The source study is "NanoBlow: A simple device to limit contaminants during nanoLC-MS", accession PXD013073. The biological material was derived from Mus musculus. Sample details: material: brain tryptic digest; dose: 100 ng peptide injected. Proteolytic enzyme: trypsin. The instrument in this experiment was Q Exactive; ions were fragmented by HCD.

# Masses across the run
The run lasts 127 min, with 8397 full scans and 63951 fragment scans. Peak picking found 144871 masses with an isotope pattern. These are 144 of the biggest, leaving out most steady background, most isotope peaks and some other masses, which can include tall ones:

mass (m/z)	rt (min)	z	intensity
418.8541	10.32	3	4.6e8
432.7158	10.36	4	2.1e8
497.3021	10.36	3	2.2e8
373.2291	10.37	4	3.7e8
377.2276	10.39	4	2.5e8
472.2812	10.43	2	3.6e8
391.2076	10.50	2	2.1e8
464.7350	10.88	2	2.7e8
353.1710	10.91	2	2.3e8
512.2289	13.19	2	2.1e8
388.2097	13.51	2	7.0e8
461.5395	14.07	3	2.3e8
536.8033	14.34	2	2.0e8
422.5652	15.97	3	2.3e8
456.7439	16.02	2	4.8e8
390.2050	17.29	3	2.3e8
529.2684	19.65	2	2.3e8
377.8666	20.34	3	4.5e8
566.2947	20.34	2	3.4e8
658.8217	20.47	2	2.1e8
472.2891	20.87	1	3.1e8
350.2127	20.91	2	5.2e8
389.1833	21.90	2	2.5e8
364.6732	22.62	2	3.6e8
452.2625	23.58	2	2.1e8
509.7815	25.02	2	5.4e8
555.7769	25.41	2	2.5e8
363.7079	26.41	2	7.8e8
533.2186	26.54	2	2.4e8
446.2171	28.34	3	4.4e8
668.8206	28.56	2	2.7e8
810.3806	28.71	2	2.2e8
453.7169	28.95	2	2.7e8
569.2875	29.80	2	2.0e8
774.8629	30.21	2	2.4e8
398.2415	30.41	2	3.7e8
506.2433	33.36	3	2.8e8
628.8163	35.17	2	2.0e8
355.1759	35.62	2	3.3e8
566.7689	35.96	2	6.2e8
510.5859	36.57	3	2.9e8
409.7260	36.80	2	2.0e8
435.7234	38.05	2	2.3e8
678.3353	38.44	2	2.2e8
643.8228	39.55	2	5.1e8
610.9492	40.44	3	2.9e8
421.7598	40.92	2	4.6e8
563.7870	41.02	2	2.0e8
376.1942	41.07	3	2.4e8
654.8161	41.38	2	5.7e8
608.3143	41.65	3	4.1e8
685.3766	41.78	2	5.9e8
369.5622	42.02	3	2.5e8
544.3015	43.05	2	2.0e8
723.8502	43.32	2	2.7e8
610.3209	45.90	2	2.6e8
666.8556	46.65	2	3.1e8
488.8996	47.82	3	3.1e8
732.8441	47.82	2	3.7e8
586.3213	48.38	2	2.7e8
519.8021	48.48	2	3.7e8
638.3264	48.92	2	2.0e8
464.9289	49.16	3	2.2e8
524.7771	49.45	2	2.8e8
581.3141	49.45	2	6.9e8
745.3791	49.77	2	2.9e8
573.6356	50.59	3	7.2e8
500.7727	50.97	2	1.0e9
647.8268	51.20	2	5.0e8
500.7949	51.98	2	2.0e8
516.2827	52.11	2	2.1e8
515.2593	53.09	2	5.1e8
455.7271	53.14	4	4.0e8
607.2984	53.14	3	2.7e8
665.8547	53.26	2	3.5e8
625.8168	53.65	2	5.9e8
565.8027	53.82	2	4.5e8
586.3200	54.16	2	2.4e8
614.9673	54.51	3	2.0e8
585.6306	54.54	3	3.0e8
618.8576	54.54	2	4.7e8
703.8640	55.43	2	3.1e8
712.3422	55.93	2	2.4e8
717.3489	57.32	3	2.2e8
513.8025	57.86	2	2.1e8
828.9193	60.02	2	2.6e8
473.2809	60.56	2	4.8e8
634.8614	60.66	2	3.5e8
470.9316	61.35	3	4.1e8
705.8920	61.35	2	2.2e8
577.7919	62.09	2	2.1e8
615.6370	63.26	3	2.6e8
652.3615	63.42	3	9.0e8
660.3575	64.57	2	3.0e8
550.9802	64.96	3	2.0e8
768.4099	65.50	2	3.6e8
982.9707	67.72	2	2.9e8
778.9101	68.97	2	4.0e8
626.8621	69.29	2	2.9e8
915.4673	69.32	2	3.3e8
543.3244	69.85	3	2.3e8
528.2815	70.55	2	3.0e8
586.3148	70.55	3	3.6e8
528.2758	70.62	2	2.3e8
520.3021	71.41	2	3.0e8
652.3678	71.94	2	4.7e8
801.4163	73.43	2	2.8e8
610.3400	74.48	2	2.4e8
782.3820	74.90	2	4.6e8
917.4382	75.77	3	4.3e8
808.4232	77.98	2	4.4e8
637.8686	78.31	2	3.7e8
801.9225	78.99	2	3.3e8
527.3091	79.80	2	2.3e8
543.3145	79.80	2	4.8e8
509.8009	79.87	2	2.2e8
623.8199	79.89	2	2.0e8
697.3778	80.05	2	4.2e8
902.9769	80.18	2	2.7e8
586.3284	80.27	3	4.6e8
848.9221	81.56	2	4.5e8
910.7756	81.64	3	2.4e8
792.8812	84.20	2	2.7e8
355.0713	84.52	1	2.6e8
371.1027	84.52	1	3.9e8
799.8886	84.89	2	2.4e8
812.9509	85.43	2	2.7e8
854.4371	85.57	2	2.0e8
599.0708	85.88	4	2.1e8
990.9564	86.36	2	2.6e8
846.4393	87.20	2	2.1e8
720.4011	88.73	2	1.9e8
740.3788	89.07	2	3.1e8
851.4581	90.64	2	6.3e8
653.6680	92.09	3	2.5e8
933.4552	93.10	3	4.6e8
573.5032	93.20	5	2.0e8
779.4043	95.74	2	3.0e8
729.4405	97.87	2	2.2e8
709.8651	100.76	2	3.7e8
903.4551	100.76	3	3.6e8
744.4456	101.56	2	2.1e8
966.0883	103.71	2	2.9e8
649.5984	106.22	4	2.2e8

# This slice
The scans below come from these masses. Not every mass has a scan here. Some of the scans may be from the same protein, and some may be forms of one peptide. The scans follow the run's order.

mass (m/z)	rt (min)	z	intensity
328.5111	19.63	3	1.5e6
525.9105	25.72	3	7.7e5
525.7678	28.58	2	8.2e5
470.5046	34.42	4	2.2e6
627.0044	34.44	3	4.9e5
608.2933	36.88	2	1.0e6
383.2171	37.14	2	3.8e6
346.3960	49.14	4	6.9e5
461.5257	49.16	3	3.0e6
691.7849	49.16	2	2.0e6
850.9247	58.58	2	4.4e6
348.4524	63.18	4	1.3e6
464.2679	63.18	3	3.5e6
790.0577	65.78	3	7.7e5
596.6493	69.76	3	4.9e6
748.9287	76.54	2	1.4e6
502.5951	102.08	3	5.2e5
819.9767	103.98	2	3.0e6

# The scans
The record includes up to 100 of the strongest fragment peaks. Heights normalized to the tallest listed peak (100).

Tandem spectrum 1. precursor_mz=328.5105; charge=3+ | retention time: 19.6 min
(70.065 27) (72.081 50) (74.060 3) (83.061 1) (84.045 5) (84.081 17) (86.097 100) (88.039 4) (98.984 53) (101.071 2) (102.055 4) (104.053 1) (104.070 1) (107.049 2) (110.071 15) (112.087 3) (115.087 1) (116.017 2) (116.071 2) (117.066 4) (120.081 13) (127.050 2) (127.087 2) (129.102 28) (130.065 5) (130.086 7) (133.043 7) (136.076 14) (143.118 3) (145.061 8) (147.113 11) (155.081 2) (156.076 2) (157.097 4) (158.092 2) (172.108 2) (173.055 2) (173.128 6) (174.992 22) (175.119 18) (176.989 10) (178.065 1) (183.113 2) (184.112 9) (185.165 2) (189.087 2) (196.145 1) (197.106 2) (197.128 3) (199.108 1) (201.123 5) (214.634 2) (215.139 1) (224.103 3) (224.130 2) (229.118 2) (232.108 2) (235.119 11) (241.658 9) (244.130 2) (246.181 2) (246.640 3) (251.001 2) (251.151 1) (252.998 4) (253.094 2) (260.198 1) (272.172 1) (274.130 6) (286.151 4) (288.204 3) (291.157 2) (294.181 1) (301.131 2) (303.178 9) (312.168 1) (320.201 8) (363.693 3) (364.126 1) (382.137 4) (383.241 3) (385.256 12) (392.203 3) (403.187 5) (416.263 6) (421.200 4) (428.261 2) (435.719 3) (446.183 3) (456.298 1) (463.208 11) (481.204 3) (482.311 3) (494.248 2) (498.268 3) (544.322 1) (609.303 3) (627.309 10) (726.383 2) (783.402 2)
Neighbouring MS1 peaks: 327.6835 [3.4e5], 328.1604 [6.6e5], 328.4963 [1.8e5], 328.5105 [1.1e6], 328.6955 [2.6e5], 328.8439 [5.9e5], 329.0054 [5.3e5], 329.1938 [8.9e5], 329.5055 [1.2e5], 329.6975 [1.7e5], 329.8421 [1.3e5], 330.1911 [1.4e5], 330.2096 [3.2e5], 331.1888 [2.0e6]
ID: LSGVEDHVK, probability 0.99
Identified fragments: {"imm(V)": 72.081, "y1++": 74.060, "imm(E-H2O)": 84.045, "imm(K-NH3)": 84.081, "imm(L/I)": 86.097, "imm(D)": 88.039, "imm(E)": 102.055, "imm(H)": 110.071, "y1-H2O+": 129.102, "y1-NH3+": 130.086, "y1+": 147.113, "a2+": 173.128, "b2-H2O+": 183.113, "b2+": 201.123, "internal SGV": 244.130, "y2+": 246.181, "y6++": 363.693, "internal EDH-H2O": 364.126, "internal EDH": 382.137, "y3+": 383.241, "y7++": 392.203, "y8++": 435.719, "internal VEDH": 481.204, "y4+": 498.268, "y5-H2O+": 609.303, "y5+": 627.309, "y6+": 726.383, "y7+": 783.402}

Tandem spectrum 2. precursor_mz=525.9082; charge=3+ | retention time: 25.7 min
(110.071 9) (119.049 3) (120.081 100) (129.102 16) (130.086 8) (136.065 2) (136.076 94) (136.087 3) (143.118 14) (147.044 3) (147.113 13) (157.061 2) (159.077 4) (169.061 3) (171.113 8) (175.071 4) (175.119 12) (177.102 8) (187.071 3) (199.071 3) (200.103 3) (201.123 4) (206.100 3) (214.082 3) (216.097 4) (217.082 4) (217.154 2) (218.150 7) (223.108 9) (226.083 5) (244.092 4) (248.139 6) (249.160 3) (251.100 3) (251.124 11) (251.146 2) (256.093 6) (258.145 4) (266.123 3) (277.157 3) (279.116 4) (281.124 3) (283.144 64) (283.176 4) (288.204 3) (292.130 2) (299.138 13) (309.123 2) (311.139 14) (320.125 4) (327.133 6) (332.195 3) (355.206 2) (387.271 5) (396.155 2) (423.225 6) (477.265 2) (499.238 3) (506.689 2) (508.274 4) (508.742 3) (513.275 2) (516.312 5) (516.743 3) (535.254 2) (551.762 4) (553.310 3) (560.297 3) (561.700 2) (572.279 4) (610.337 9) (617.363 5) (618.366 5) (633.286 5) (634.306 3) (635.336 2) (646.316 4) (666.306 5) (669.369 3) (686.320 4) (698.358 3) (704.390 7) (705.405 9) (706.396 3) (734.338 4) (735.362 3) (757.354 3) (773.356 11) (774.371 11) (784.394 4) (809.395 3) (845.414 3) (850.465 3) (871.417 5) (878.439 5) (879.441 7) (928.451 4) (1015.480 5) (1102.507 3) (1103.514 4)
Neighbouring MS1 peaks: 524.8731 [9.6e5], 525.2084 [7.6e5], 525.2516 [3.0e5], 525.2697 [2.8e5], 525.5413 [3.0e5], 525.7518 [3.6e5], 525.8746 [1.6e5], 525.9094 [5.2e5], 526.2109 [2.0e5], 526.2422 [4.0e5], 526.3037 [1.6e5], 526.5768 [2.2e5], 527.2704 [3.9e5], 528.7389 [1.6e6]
ID: FYYSSGSSSPTH[Carbamidomethyl]AK, probability 0.55; none of these, probability 0.45
Identified fragments: {"imm(H)": 110.071, "imm(F)": 120.081, "y1-H2O+": 129.102, "y1-NH3+": 130.086, "imm(Y)": 136.076, "y1+": 147.113, "internal SS-H2O": 157.061, "internal SS": 175.071, "y2-NH3+": 201.123, "y2+": 218.150, "y4-H2O++": 248.139, "internal H[Carbamidomethyl]A": 266.123, "a2+": 283.144, "internal YY-CO": 299.138, "b2+": 311.139, "internal YY": 327.133, "y10-H2O++": 499.238, "y4+": 513.275, "y11++": 551.762, "y5+": 610.337, "y12++": 633.286, "y7+": 784.394, "y8+": 871.417, "y9+": 928.451, "y10+": 1015.480, "y11+": 1102.507, "y11+ isotope": 1103.514}

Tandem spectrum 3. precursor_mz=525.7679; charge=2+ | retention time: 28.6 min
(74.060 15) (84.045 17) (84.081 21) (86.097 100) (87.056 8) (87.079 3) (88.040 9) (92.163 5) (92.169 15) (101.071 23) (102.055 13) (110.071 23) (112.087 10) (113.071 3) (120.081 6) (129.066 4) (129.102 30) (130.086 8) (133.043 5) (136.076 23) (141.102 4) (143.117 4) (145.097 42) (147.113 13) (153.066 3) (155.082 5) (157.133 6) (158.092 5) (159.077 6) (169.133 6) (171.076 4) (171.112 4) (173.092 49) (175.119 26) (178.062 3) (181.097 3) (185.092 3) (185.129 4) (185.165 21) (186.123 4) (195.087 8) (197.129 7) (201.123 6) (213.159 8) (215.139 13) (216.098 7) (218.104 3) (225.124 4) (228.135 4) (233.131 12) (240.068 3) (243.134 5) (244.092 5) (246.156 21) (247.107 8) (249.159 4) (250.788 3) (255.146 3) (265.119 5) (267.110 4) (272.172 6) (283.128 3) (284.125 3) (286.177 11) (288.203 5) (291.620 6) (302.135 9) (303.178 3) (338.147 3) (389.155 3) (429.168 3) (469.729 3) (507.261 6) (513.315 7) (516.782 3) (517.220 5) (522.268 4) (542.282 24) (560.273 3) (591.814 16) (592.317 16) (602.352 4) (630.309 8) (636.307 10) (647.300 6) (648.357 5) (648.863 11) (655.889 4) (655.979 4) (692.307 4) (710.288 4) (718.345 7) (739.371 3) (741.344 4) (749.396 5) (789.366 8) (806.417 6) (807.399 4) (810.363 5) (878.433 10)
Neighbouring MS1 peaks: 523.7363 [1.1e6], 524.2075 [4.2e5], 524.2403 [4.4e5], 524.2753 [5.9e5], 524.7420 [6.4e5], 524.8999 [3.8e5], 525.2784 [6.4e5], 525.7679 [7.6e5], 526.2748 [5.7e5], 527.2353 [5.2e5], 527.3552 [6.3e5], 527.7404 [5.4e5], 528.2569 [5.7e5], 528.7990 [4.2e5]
ID: TAELNSYPR, probability 0.99
Identified fragments: {"a1+": 74.060, "imm(E-H2O)": 84.045, "imm(L/I)": 86.097, "imm(N)": 87.056, "imm(E)": 102.055, "imm(R-NH3)": 112.087, "imm(Y)": 136.076, "a2+": 145.097, "b2-H2O+": 155.082, "y1-NH3+": 158.092, "b2+": 173.092, "y1+": 175.119, "y2-NH3+": 255.146, "y2+": 272.172, "b3-H2O+": 284.125, "b3+": 302.135, "y4+": 522.268, "y5+": 636.307, "y6+": 749.396, "y7+": 878.433}

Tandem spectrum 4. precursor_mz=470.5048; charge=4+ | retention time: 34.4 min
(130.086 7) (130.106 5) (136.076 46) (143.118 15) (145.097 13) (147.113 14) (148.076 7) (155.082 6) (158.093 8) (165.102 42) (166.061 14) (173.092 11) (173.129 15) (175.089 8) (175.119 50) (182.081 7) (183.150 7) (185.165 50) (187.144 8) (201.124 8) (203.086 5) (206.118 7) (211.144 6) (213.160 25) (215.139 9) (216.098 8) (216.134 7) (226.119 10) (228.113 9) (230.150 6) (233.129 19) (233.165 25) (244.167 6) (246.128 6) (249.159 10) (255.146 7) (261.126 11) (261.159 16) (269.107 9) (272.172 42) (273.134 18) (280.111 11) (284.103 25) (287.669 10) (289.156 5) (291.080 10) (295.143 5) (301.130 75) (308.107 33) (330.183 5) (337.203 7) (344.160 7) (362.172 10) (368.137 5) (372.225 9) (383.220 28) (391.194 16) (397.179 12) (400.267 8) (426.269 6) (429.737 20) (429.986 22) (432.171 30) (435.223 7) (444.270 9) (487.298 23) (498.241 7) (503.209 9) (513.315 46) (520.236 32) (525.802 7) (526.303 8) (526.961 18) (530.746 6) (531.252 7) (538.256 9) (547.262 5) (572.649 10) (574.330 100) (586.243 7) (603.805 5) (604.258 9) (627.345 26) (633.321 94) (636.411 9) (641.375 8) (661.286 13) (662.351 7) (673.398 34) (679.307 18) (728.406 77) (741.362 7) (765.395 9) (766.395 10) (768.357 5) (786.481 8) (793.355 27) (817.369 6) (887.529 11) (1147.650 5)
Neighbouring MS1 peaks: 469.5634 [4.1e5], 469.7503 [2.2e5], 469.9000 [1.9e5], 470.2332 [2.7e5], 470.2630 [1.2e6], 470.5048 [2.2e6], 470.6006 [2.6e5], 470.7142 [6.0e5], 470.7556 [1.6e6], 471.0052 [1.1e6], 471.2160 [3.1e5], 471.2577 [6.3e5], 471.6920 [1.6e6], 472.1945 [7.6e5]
ID: YHMATKPYTIVSSKPR, probability 0.99
Identified fragments: {"imm(Y)": 136.076, "y1-NH3+": 158.093, "y1+": 175.119, "y2-NH3+": 255.146, "y2+": 272.172, "a2+": 273.134, "y5++": 287.669, "b2+": 301.130, "y6++": 337.203, "internal PYT-H2O": 344.160, "internal PYT": 362.172, "y10+++": 383.220, "y3+": 400.267, "y15++++": 429.737, "y15++++ isotope": 429.986, "b3+": 432.171, "y8++": 444.270, "y4+": 487.298, "b4+": 503.209, "y9++": 525.802, "y9++ isotope": 526.303, "y14+++": 526.961, "b9-H2O++": 538.256, "b9++": 547.262, "y15+++": 572.649, "y5+": 574.330, "b5-H2O+": 586.243, "b10++": 603.805, "b5+": 604.258, "y6+": 673.398, "y7+": 786.481, "y8+": 887.529, "y10+": 1147.650}

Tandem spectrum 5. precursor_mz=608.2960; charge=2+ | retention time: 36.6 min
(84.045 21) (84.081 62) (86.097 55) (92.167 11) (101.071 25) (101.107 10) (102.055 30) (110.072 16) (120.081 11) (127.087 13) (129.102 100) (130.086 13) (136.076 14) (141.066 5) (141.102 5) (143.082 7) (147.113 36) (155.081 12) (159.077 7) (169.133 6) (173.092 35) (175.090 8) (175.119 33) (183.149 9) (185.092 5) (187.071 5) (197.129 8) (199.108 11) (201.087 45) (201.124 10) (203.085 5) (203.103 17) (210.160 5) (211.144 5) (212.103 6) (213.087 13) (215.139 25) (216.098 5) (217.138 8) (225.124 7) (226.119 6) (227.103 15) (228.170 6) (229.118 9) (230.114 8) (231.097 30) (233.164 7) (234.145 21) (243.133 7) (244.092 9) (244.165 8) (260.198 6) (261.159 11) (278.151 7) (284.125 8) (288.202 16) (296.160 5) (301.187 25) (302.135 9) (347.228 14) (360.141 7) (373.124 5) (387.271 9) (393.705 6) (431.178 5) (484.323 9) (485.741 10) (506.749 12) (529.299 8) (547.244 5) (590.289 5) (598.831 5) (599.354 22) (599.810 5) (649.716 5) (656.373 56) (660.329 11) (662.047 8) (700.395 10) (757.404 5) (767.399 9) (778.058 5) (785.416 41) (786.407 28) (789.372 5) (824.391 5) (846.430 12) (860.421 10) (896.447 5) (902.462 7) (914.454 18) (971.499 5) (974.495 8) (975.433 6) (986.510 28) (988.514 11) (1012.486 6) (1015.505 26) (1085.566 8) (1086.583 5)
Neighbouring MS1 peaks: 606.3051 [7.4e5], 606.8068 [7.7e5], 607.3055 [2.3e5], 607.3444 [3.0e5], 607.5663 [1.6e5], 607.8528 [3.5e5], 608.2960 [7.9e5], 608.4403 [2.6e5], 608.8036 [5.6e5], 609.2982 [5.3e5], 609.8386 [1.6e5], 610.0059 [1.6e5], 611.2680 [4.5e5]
ID: AETEEGPDVLR, probability 0.99
Identified fragments: {"imm(E-H2O)": 84.045, "imm(L/I)": 86.097, "imm(E)": 102.055, "a2+": 173.092, "y1+": 175.119, "b2+": 201.087, "b3-H2O+": 284.125, "y2+": 288.202, "b3+": 302.135, "internal ETE": 360.141, "y3+": 387.271, "b4+": 431.178, "y5+": 599.354, "y6+": 656.373, "y7-H2O+": 767.399, "y7+": 785.416, "y8-H2O+": 896.447, "y8+": 914.454, "y9+": 1015.505}

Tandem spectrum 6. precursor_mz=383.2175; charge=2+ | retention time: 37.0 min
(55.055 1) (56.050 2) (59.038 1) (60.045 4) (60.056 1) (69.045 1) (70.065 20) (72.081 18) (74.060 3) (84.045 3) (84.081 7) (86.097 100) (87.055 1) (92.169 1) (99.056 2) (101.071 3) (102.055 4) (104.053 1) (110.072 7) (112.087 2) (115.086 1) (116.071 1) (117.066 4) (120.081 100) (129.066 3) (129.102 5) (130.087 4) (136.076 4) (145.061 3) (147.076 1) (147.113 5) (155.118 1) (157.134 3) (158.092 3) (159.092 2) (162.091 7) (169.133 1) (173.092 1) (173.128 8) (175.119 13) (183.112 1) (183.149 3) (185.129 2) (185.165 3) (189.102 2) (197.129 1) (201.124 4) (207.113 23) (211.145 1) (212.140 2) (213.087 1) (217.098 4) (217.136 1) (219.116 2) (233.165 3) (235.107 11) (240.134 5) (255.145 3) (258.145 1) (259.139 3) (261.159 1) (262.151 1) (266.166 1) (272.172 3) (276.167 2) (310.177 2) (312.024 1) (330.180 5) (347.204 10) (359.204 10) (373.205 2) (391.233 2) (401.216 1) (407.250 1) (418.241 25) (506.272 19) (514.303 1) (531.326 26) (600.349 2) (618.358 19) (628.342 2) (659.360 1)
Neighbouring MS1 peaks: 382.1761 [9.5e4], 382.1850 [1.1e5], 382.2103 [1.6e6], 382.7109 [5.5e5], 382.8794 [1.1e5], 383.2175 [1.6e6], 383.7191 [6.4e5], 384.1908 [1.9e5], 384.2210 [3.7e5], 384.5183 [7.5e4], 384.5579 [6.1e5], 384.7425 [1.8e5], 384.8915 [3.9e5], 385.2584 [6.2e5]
ID: FSLAATR, probability 0.99
Identified fragments: {"imm(S)": 60.045, "imm(T)": 74.060, "imm(L/I)": 86.097, "imm(R-NH3)": 112.087, "imm(F)": 120.081, "internal LA-CO": 157.134, "y1-NH3+": 158.092, "internal AT": 173.092, "internal SL-CO": 173.128, "y1+": 175.119, "internal SL-H2O": 183.112, "internal LA": 185.129, "internal SL": 201.124, "a2+": 207.113, "b2-H2O+": 217.098, "b2+": 235.107, "y2-NH3+": 259.139, "y5++": 266.166, "y2+": 276.167, "b3-H2O+": 330.180, "y3+": 347.204, "b4-H2O+": 401.216, "y4+": 418.241, "y5-NH3+": 514.303, "y5+": 531.326, "y6-H2O+": 600.349, "y6+": 618.358}

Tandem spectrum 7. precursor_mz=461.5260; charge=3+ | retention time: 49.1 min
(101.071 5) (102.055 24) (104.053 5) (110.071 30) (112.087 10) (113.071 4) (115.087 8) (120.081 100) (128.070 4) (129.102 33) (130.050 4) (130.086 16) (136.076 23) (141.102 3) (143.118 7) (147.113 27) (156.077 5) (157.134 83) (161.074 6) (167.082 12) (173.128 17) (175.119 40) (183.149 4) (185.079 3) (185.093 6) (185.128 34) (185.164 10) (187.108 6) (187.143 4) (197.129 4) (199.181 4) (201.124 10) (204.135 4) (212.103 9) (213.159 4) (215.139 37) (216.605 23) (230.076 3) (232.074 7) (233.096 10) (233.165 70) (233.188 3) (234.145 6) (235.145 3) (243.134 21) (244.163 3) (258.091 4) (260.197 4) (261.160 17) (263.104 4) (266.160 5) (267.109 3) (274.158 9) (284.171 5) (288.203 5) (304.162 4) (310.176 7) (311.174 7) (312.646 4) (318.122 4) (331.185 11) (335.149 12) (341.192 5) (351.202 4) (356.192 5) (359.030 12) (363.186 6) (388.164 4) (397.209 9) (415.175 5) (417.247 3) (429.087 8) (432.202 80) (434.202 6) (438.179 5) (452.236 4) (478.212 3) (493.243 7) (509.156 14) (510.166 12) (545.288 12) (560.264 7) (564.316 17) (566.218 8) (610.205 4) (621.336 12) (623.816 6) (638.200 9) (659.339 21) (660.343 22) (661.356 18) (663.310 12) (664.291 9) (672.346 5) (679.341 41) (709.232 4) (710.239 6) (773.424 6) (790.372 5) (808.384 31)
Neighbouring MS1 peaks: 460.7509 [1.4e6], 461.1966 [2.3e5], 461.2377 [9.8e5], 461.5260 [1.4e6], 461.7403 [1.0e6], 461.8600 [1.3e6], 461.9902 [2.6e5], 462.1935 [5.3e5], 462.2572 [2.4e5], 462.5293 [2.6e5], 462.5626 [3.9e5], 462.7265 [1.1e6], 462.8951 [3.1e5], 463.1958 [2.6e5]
ID: ALVGDEAELPC[Carbamidomethyl]R + an iron(III) ion in place of three protons (+52.911 Da) (site open), probability 0.90
Identified fragments: {"imm(E)": 102.055, "imm(R-NH3)": 112.087, "a2+": 157.134, "y1+": 175.119, "b2+": 185.128, "y3++": 216.605, "y2-NH3+": 318.122, "y2+": 335.149, "y3-NH3+": 415.175, "y3+": 432.202, "b5+": 509.156, "y4+": 545.288, "a6+": 610.205, "b6+": 638.200, "b7+": 709.232}

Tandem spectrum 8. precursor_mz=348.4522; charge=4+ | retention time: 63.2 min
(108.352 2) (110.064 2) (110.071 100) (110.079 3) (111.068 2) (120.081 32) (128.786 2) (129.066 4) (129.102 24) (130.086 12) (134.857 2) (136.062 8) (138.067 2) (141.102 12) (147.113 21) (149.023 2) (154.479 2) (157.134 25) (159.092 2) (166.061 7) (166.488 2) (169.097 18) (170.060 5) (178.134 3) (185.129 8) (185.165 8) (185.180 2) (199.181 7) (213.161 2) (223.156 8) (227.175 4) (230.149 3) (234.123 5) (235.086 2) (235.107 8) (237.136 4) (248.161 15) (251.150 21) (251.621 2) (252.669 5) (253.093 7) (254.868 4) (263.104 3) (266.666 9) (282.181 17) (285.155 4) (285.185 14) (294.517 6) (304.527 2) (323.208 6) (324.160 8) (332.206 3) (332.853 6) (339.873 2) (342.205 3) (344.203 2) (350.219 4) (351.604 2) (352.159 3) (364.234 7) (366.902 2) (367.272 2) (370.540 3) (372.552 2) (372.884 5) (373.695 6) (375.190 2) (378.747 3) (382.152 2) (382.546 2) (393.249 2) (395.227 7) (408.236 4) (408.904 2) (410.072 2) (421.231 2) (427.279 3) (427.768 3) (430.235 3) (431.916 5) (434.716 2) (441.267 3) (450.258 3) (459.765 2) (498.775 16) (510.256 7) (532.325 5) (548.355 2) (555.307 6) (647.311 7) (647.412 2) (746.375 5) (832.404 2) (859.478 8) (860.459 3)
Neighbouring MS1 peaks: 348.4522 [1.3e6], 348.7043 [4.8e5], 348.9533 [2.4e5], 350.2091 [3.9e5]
ID: PALLHLVHDFTK, probability 0.99
Identified fragments: {"imm(H)": 110.071, "imm(F)": 120.081, "y1-H2O+": 129.102, "y1-NH3+": 130.086, "a2+": 141.102, "y1+": 147.113, "internal AL-CO": 157.134, "b2+": 169.097, "internal AL": 185.129, "internal LV-CO": 185.165, "internal LL-CO": 199.181, "internal LV": 213.161, "internal LH-CO": 223.156, "internal LL": 227.175, "y2-H2O+": 230.149, "internal DF-CO": 235.107, "internal VH": 237.136, "y2+": 248.161, "internal LH": 251.150, "internal HD": 253.093, "internal DF": 263.104, "b5++": 266.666, "b3+": 282.181, "b8+++": 294.517, "b6++": 323.208, "y5++": 324.160, "internal HLV": 350.219, "internal VHD": 352.159, "internal LLH": 364.234, "y9+++": 370.540, "y6++": 373.695, "y3+": 395.227, "y10+++": 408.236, "y7-H2O++": 421.231, "y7++": 430.235, "y11+++": 431.916, "b8++": 441.267, "y4+": 510.256, "b5+": 532.325, "y9++": 555.307, "y5+": 647.311, "y6+": 746.375}

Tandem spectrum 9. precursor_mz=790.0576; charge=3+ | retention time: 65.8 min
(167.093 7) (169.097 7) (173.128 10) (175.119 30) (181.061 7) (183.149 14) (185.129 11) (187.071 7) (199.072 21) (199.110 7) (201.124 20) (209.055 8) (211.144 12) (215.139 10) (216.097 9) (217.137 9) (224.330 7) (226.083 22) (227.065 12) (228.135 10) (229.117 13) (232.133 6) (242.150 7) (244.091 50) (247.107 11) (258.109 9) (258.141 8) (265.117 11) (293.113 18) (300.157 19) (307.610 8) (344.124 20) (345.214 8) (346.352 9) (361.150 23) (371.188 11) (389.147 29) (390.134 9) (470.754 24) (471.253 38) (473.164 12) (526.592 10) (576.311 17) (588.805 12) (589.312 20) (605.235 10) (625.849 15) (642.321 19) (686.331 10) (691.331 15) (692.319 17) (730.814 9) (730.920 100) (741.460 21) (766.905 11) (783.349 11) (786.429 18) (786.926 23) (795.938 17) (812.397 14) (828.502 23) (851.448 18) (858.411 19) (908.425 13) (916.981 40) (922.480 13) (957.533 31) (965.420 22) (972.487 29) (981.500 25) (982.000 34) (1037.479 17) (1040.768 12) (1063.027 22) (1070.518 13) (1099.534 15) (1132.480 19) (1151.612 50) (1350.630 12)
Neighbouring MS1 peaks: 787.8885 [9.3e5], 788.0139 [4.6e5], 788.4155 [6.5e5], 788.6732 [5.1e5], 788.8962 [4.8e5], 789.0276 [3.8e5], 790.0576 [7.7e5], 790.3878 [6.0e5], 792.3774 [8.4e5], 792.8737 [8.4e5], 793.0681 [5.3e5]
ID: ENYEDQEPLVGHESPITLAAR, probability 0.99
Identified fragments: {"y1+": 175.119, "internal PL-CO": 183.149, "internal LA": 185.129, "internal PL": 211.144, "internal IT": 215.139, "a2+": 216.097, "b2-H2O+": 226.083, "b2-NH3+": 227.065, "b2+": 244.091, "internal QE": 258.109, "internal YE-CO": 265.117, "internal YE": 293.113, "b3-H2O+": 389.147, "b3-NH3+": 390.134, "y9-NH3++": 470.754, "y11++": 576.311, "y12++": 625.849, "y14++": 730.920, "y7+": 741.460, "y15-H2O++": 786.429, "y15-NH3++": 786.926, "y8+": 828.502, "y17++": 916.981, "y9+": 957.533, "y18-H2O++": 972.487, "y18++": 981.500, "y18++ isotope": 982.000, "y19++": 1063.027, "y11+": 1151.612}

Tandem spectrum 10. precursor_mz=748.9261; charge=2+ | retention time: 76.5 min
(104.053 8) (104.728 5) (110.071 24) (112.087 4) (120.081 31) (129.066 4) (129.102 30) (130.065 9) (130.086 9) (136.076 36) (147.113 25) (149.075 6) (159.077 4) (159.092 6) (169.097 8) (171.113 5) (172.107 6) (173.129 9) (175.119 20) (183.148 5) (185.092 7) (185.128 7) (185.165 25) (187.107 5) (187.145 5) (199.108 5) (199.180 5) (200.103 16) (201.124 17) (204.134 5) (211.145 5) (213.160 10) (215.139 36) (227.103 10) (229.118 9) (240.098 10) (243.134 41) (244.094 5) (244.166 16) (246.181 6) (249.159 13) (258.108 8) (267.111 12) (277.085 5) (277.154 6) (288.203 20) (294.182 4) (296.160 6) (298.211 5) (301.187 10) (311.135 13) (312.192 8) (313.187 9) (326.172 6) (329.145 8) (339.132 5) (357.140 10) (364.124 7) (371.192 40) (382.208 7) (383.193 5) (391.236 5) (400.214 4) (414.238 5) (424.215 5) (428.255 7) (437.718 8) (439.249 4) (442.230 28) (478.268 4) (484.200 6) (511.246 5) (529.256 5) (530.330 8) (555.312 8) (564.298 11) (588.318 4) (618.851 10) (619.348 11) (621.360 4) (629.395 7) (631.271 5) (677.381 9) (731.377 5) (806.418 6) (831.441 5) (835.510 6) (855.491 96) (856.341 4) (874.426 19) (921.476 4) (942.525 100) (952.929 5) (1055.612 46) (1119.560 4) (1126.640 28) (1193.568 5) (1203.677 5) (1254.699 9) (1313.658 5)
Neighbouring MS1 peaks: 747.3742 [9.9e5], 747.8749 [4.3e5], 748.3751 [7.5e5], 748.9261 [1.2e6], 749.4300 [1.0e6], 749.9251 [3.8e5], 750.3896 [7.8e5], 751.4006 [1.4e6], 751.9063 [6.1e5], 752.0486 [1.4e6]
ID: LEQALSPEVLELR, probability 0.99
Identified fragments: {"imm(R-NH3)": 112.087, "internal QA-CO": 172.107, "internal LS-CO": 173.129, "y1+": 175.119, "internal SP": 185.092, "internal AL": 185.128, "internal VL-CO": 185.165, "internal PE-CO": 199.108, "internal QA": 200.103, "internal LS": 201.124, "internal VL": 213.160, "a2+": 215.139, "internal PE": 227.103, "internal EV": 229.118, "internal EQ-H2O": 240.098, "b2+": 243.134, "internal EQ": 258.108, "y2+": 288.203, "internal EQA-H2O": 311.135, "internal QAL": 313.187, "internal PEV": 326.172, "internal EQA": 329.145, "b3+": 371.192, "y3-NH3+": 400.214, "b4-H2O+": 424.215, "y7++": 428.255, "b4+": 442.230, "y4+": 530.330, "b5+": 555.312, "y11-H2O++": 618.851, "y11-NH3++": 619.348, "y5+": 629.395, "y7+": 855.491, "y8+": 942.525, "y9+": 1055.612, "y10+": 1126.640, "y11+": 1254.699}

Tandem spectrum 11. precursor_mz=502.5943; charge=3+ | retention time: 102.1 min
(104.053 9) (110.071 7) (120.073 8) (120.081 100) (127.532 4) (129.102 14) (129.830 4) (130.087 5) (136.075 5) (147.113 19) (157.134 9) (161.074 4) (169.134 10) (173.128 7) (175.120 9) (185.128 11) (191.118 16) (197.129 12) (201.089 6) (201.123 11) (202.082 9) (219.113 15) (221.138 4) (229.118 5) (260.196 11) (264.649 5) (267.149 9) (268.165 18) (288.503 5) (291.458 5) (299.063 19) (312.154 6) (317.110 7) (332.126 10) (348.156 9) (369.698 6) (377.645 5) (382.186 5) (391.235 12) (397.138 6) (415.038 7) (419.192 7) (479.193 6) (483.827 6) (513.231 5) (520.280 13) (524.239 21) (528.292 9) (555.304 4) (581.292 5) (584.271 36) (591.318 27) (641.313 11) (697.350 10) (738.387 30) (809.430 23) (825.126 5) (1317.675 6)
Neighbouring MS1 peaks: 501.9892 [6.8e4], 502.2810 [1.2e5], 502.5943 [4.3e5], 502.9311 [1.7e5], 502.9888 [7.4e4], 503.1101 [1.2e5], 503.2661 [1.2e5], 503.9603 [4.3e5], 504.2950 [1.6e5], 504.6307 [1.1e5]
ID: SNDPVALAFAEMLK, probability 0.99
Identified fragments: {"imm(M)": 104.053, "imm(F)": 120.081, "y1-H2O+": 129.102, "y1-NH3+": 130.087, "y1+": 147.113, "internal AL-CO": 157.134, "internal PV-CO": 169.134, "internal AL": 185.128, "internal AF-CO": 191.118, "internal PV": 197.129, "internal AE": 201.089, "b2+": 202.082, "internal AF": 219.113, "y2+": 260.196, "internal PVA": 268.165, "internal DPV": 312.154, "b3+": 317.110, "internal AEM": 332.126, "internal FAE": 348.156, "y6++": 369.698, "y3+": 391.235, "b4-NH3+": 397.138, "internal AFAE": 419.192, "internal FAEM": 479.193, "b5+": 513.231, "y4+": 520.280, "b6+": 584.271, "y5+": 591.318, "b7+": 697.350, "y6+": 738.387, "y7+": 809.430}

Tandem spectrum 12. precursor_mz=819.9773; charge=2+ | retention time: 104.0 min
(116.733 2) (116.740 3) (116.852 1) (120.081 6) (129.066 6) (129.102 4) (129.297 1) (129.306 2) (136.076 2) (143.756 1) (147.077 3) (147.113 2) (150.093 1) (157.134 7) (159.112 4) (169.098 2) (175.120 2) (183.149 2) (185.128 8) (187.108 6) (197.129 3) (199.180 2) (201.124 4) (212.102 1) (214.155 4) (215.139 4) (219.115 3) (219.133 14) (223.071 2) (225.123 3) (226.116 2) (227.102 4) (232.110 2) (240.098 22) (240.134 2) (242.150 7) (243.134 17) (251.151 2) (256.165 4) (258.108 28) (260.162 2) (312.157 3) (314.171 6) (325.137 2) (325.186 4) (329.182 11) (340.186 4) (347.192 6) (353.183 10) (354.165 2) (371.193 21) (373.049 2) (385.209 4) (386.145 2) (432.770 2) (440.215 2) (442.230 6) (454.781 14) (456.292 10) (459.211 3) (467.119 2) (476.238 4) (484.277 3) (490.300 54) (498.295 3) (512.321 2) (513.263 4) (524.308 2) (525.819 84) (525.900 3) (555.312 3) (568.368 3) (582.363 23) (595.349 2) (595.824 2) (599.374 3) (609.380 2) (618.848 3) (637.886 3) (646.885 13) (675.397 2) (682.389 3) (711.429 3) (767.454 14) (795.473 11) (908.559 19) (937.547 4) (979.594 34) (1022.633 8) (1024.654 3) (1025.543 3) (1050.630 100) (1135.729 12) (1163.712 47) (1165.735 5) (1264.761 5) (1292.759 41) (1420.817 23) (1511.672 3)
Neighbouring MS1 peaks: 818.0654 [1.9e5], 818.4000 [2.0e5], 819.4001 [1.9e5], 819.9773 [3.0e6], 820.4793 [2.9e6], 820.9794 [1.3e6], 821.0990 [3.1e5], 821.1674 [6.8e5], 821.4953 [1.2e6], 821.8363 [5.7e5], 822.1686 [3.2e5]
ID: SVLRPELLAAIEQLS, probability 0.99
Identified fragments: {"internal LA-CO": 157.134, "a2+": 159.112, "b2-H2O+": 169.098, "internal LA": 185.128, "b2+": 187.108, "y2-H2O+": 201.124, "internal QL-CO": 214.155, "internal EL-CO": 215.139, "y2+": 219.133, "internal EL-H2O": 225.123, "internal PE": 227.102, "internal EQ-H2O": 240.098, "internal QL": 242.150, "internal EL": 243.134, "internal LAA": 256.165, "internal EQ": 258.108, "internal AIE": 314.171, "y3-H2O+": 329.182, "internal PEL": 340.186, "y3+": 347.192, "internal IEQ-H2O": 353.183, "internal IEQ": 371.193, "internal AAIE": 385.209, "internal AIEQ": 442.230, "b8++": 454.781, "b4+": 456.292, "y4-NH3+": 459.211, "y4+": 476.238, "internal IEQL": 484.277, "b9++": 490.300, "internal PELLA": 524.308, "b10++": 525.819, "b11++": 582.363, "internal PELLAA": 595.349, "b12++": 646.885, "b6+": 682.389, "b14++": 767.454, "b7+": 795.473, "b8+": 908.559, "b9+": 979.594, "a10+": 1022.633, "b10+": 1050.630, "b11+": 1163.712, "a12+": 1264.761, "b12+": 1292.759, "b13+": 1420.817}

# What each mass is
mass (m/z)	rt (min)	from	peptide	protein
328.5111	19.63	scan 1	LSGVEDHVK	Slc12a2
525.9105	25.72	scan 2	FYYSSGSSSPTH[Carbamidomethyl]AK (uncertain)	Cldn11, if the peptide is right
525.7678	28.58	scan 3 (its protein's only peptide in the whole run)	TAELNSYPR	Ksr1 (rests on one peptide)
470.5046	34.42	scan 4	YHMATKPYTIVSSKPR	Ndufb6
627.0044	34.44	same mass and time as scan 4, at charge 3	YHMATKPYTIVSSKPR	Ndufb6
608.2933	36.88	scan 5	AETEEGPDVLR	Sec23a
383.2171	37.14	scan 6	FSLAATR	Tmod2 (or a close relative)
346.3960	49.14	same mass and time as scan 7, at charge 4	ALVGDEAELPC[Carbamidomethyl]R plus an iron(III) ion in place of three protons (+52.911 Da), site not determined	Mog
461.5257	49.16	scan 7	ALVGDEAELPC[Carbamidomethyl]R plus an iron(III) ion in place of three protons (+52.911 Da), site not determined	Mog
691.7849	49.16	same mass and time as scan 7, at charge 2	ALVGDEAELPC[Carbamidomethyl]R plus an iron(III) ion in place of three protons (+52.911 Da), site not determined	Mog
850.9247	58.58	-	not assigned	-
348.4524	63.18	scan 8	PALLHLVHDFTK	Slc12a2
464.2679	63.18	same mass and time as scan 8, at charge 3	PALLHLVHDFTK	Slc12a2
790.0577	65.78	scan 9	ENYEDQEPLVGHESPITLAAR	Tnks1bp1
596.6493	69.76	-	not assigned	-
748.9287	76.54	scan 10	LEQALSPEVLELR	Bola1
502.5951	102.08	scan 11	SNDPVALAFAEMLK	Tmod2
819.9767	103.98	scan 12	SVLRPELLAAIEQLS	Ubxn6

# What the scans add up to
- Scans 1 and 8: 2 peptides of Solute carrier family 12 member 2 (Slc12a2, P55012). These scans cover residues 770-778 and 795-806 of its 1205 residues.
- Scans 6 and 11: 2 peptides of Tropomodulin-2 (Tmod2, Q9JKK7). These scans cover residues 231-251 of its 351 residues. 1 of the peptides could also come from a close relative.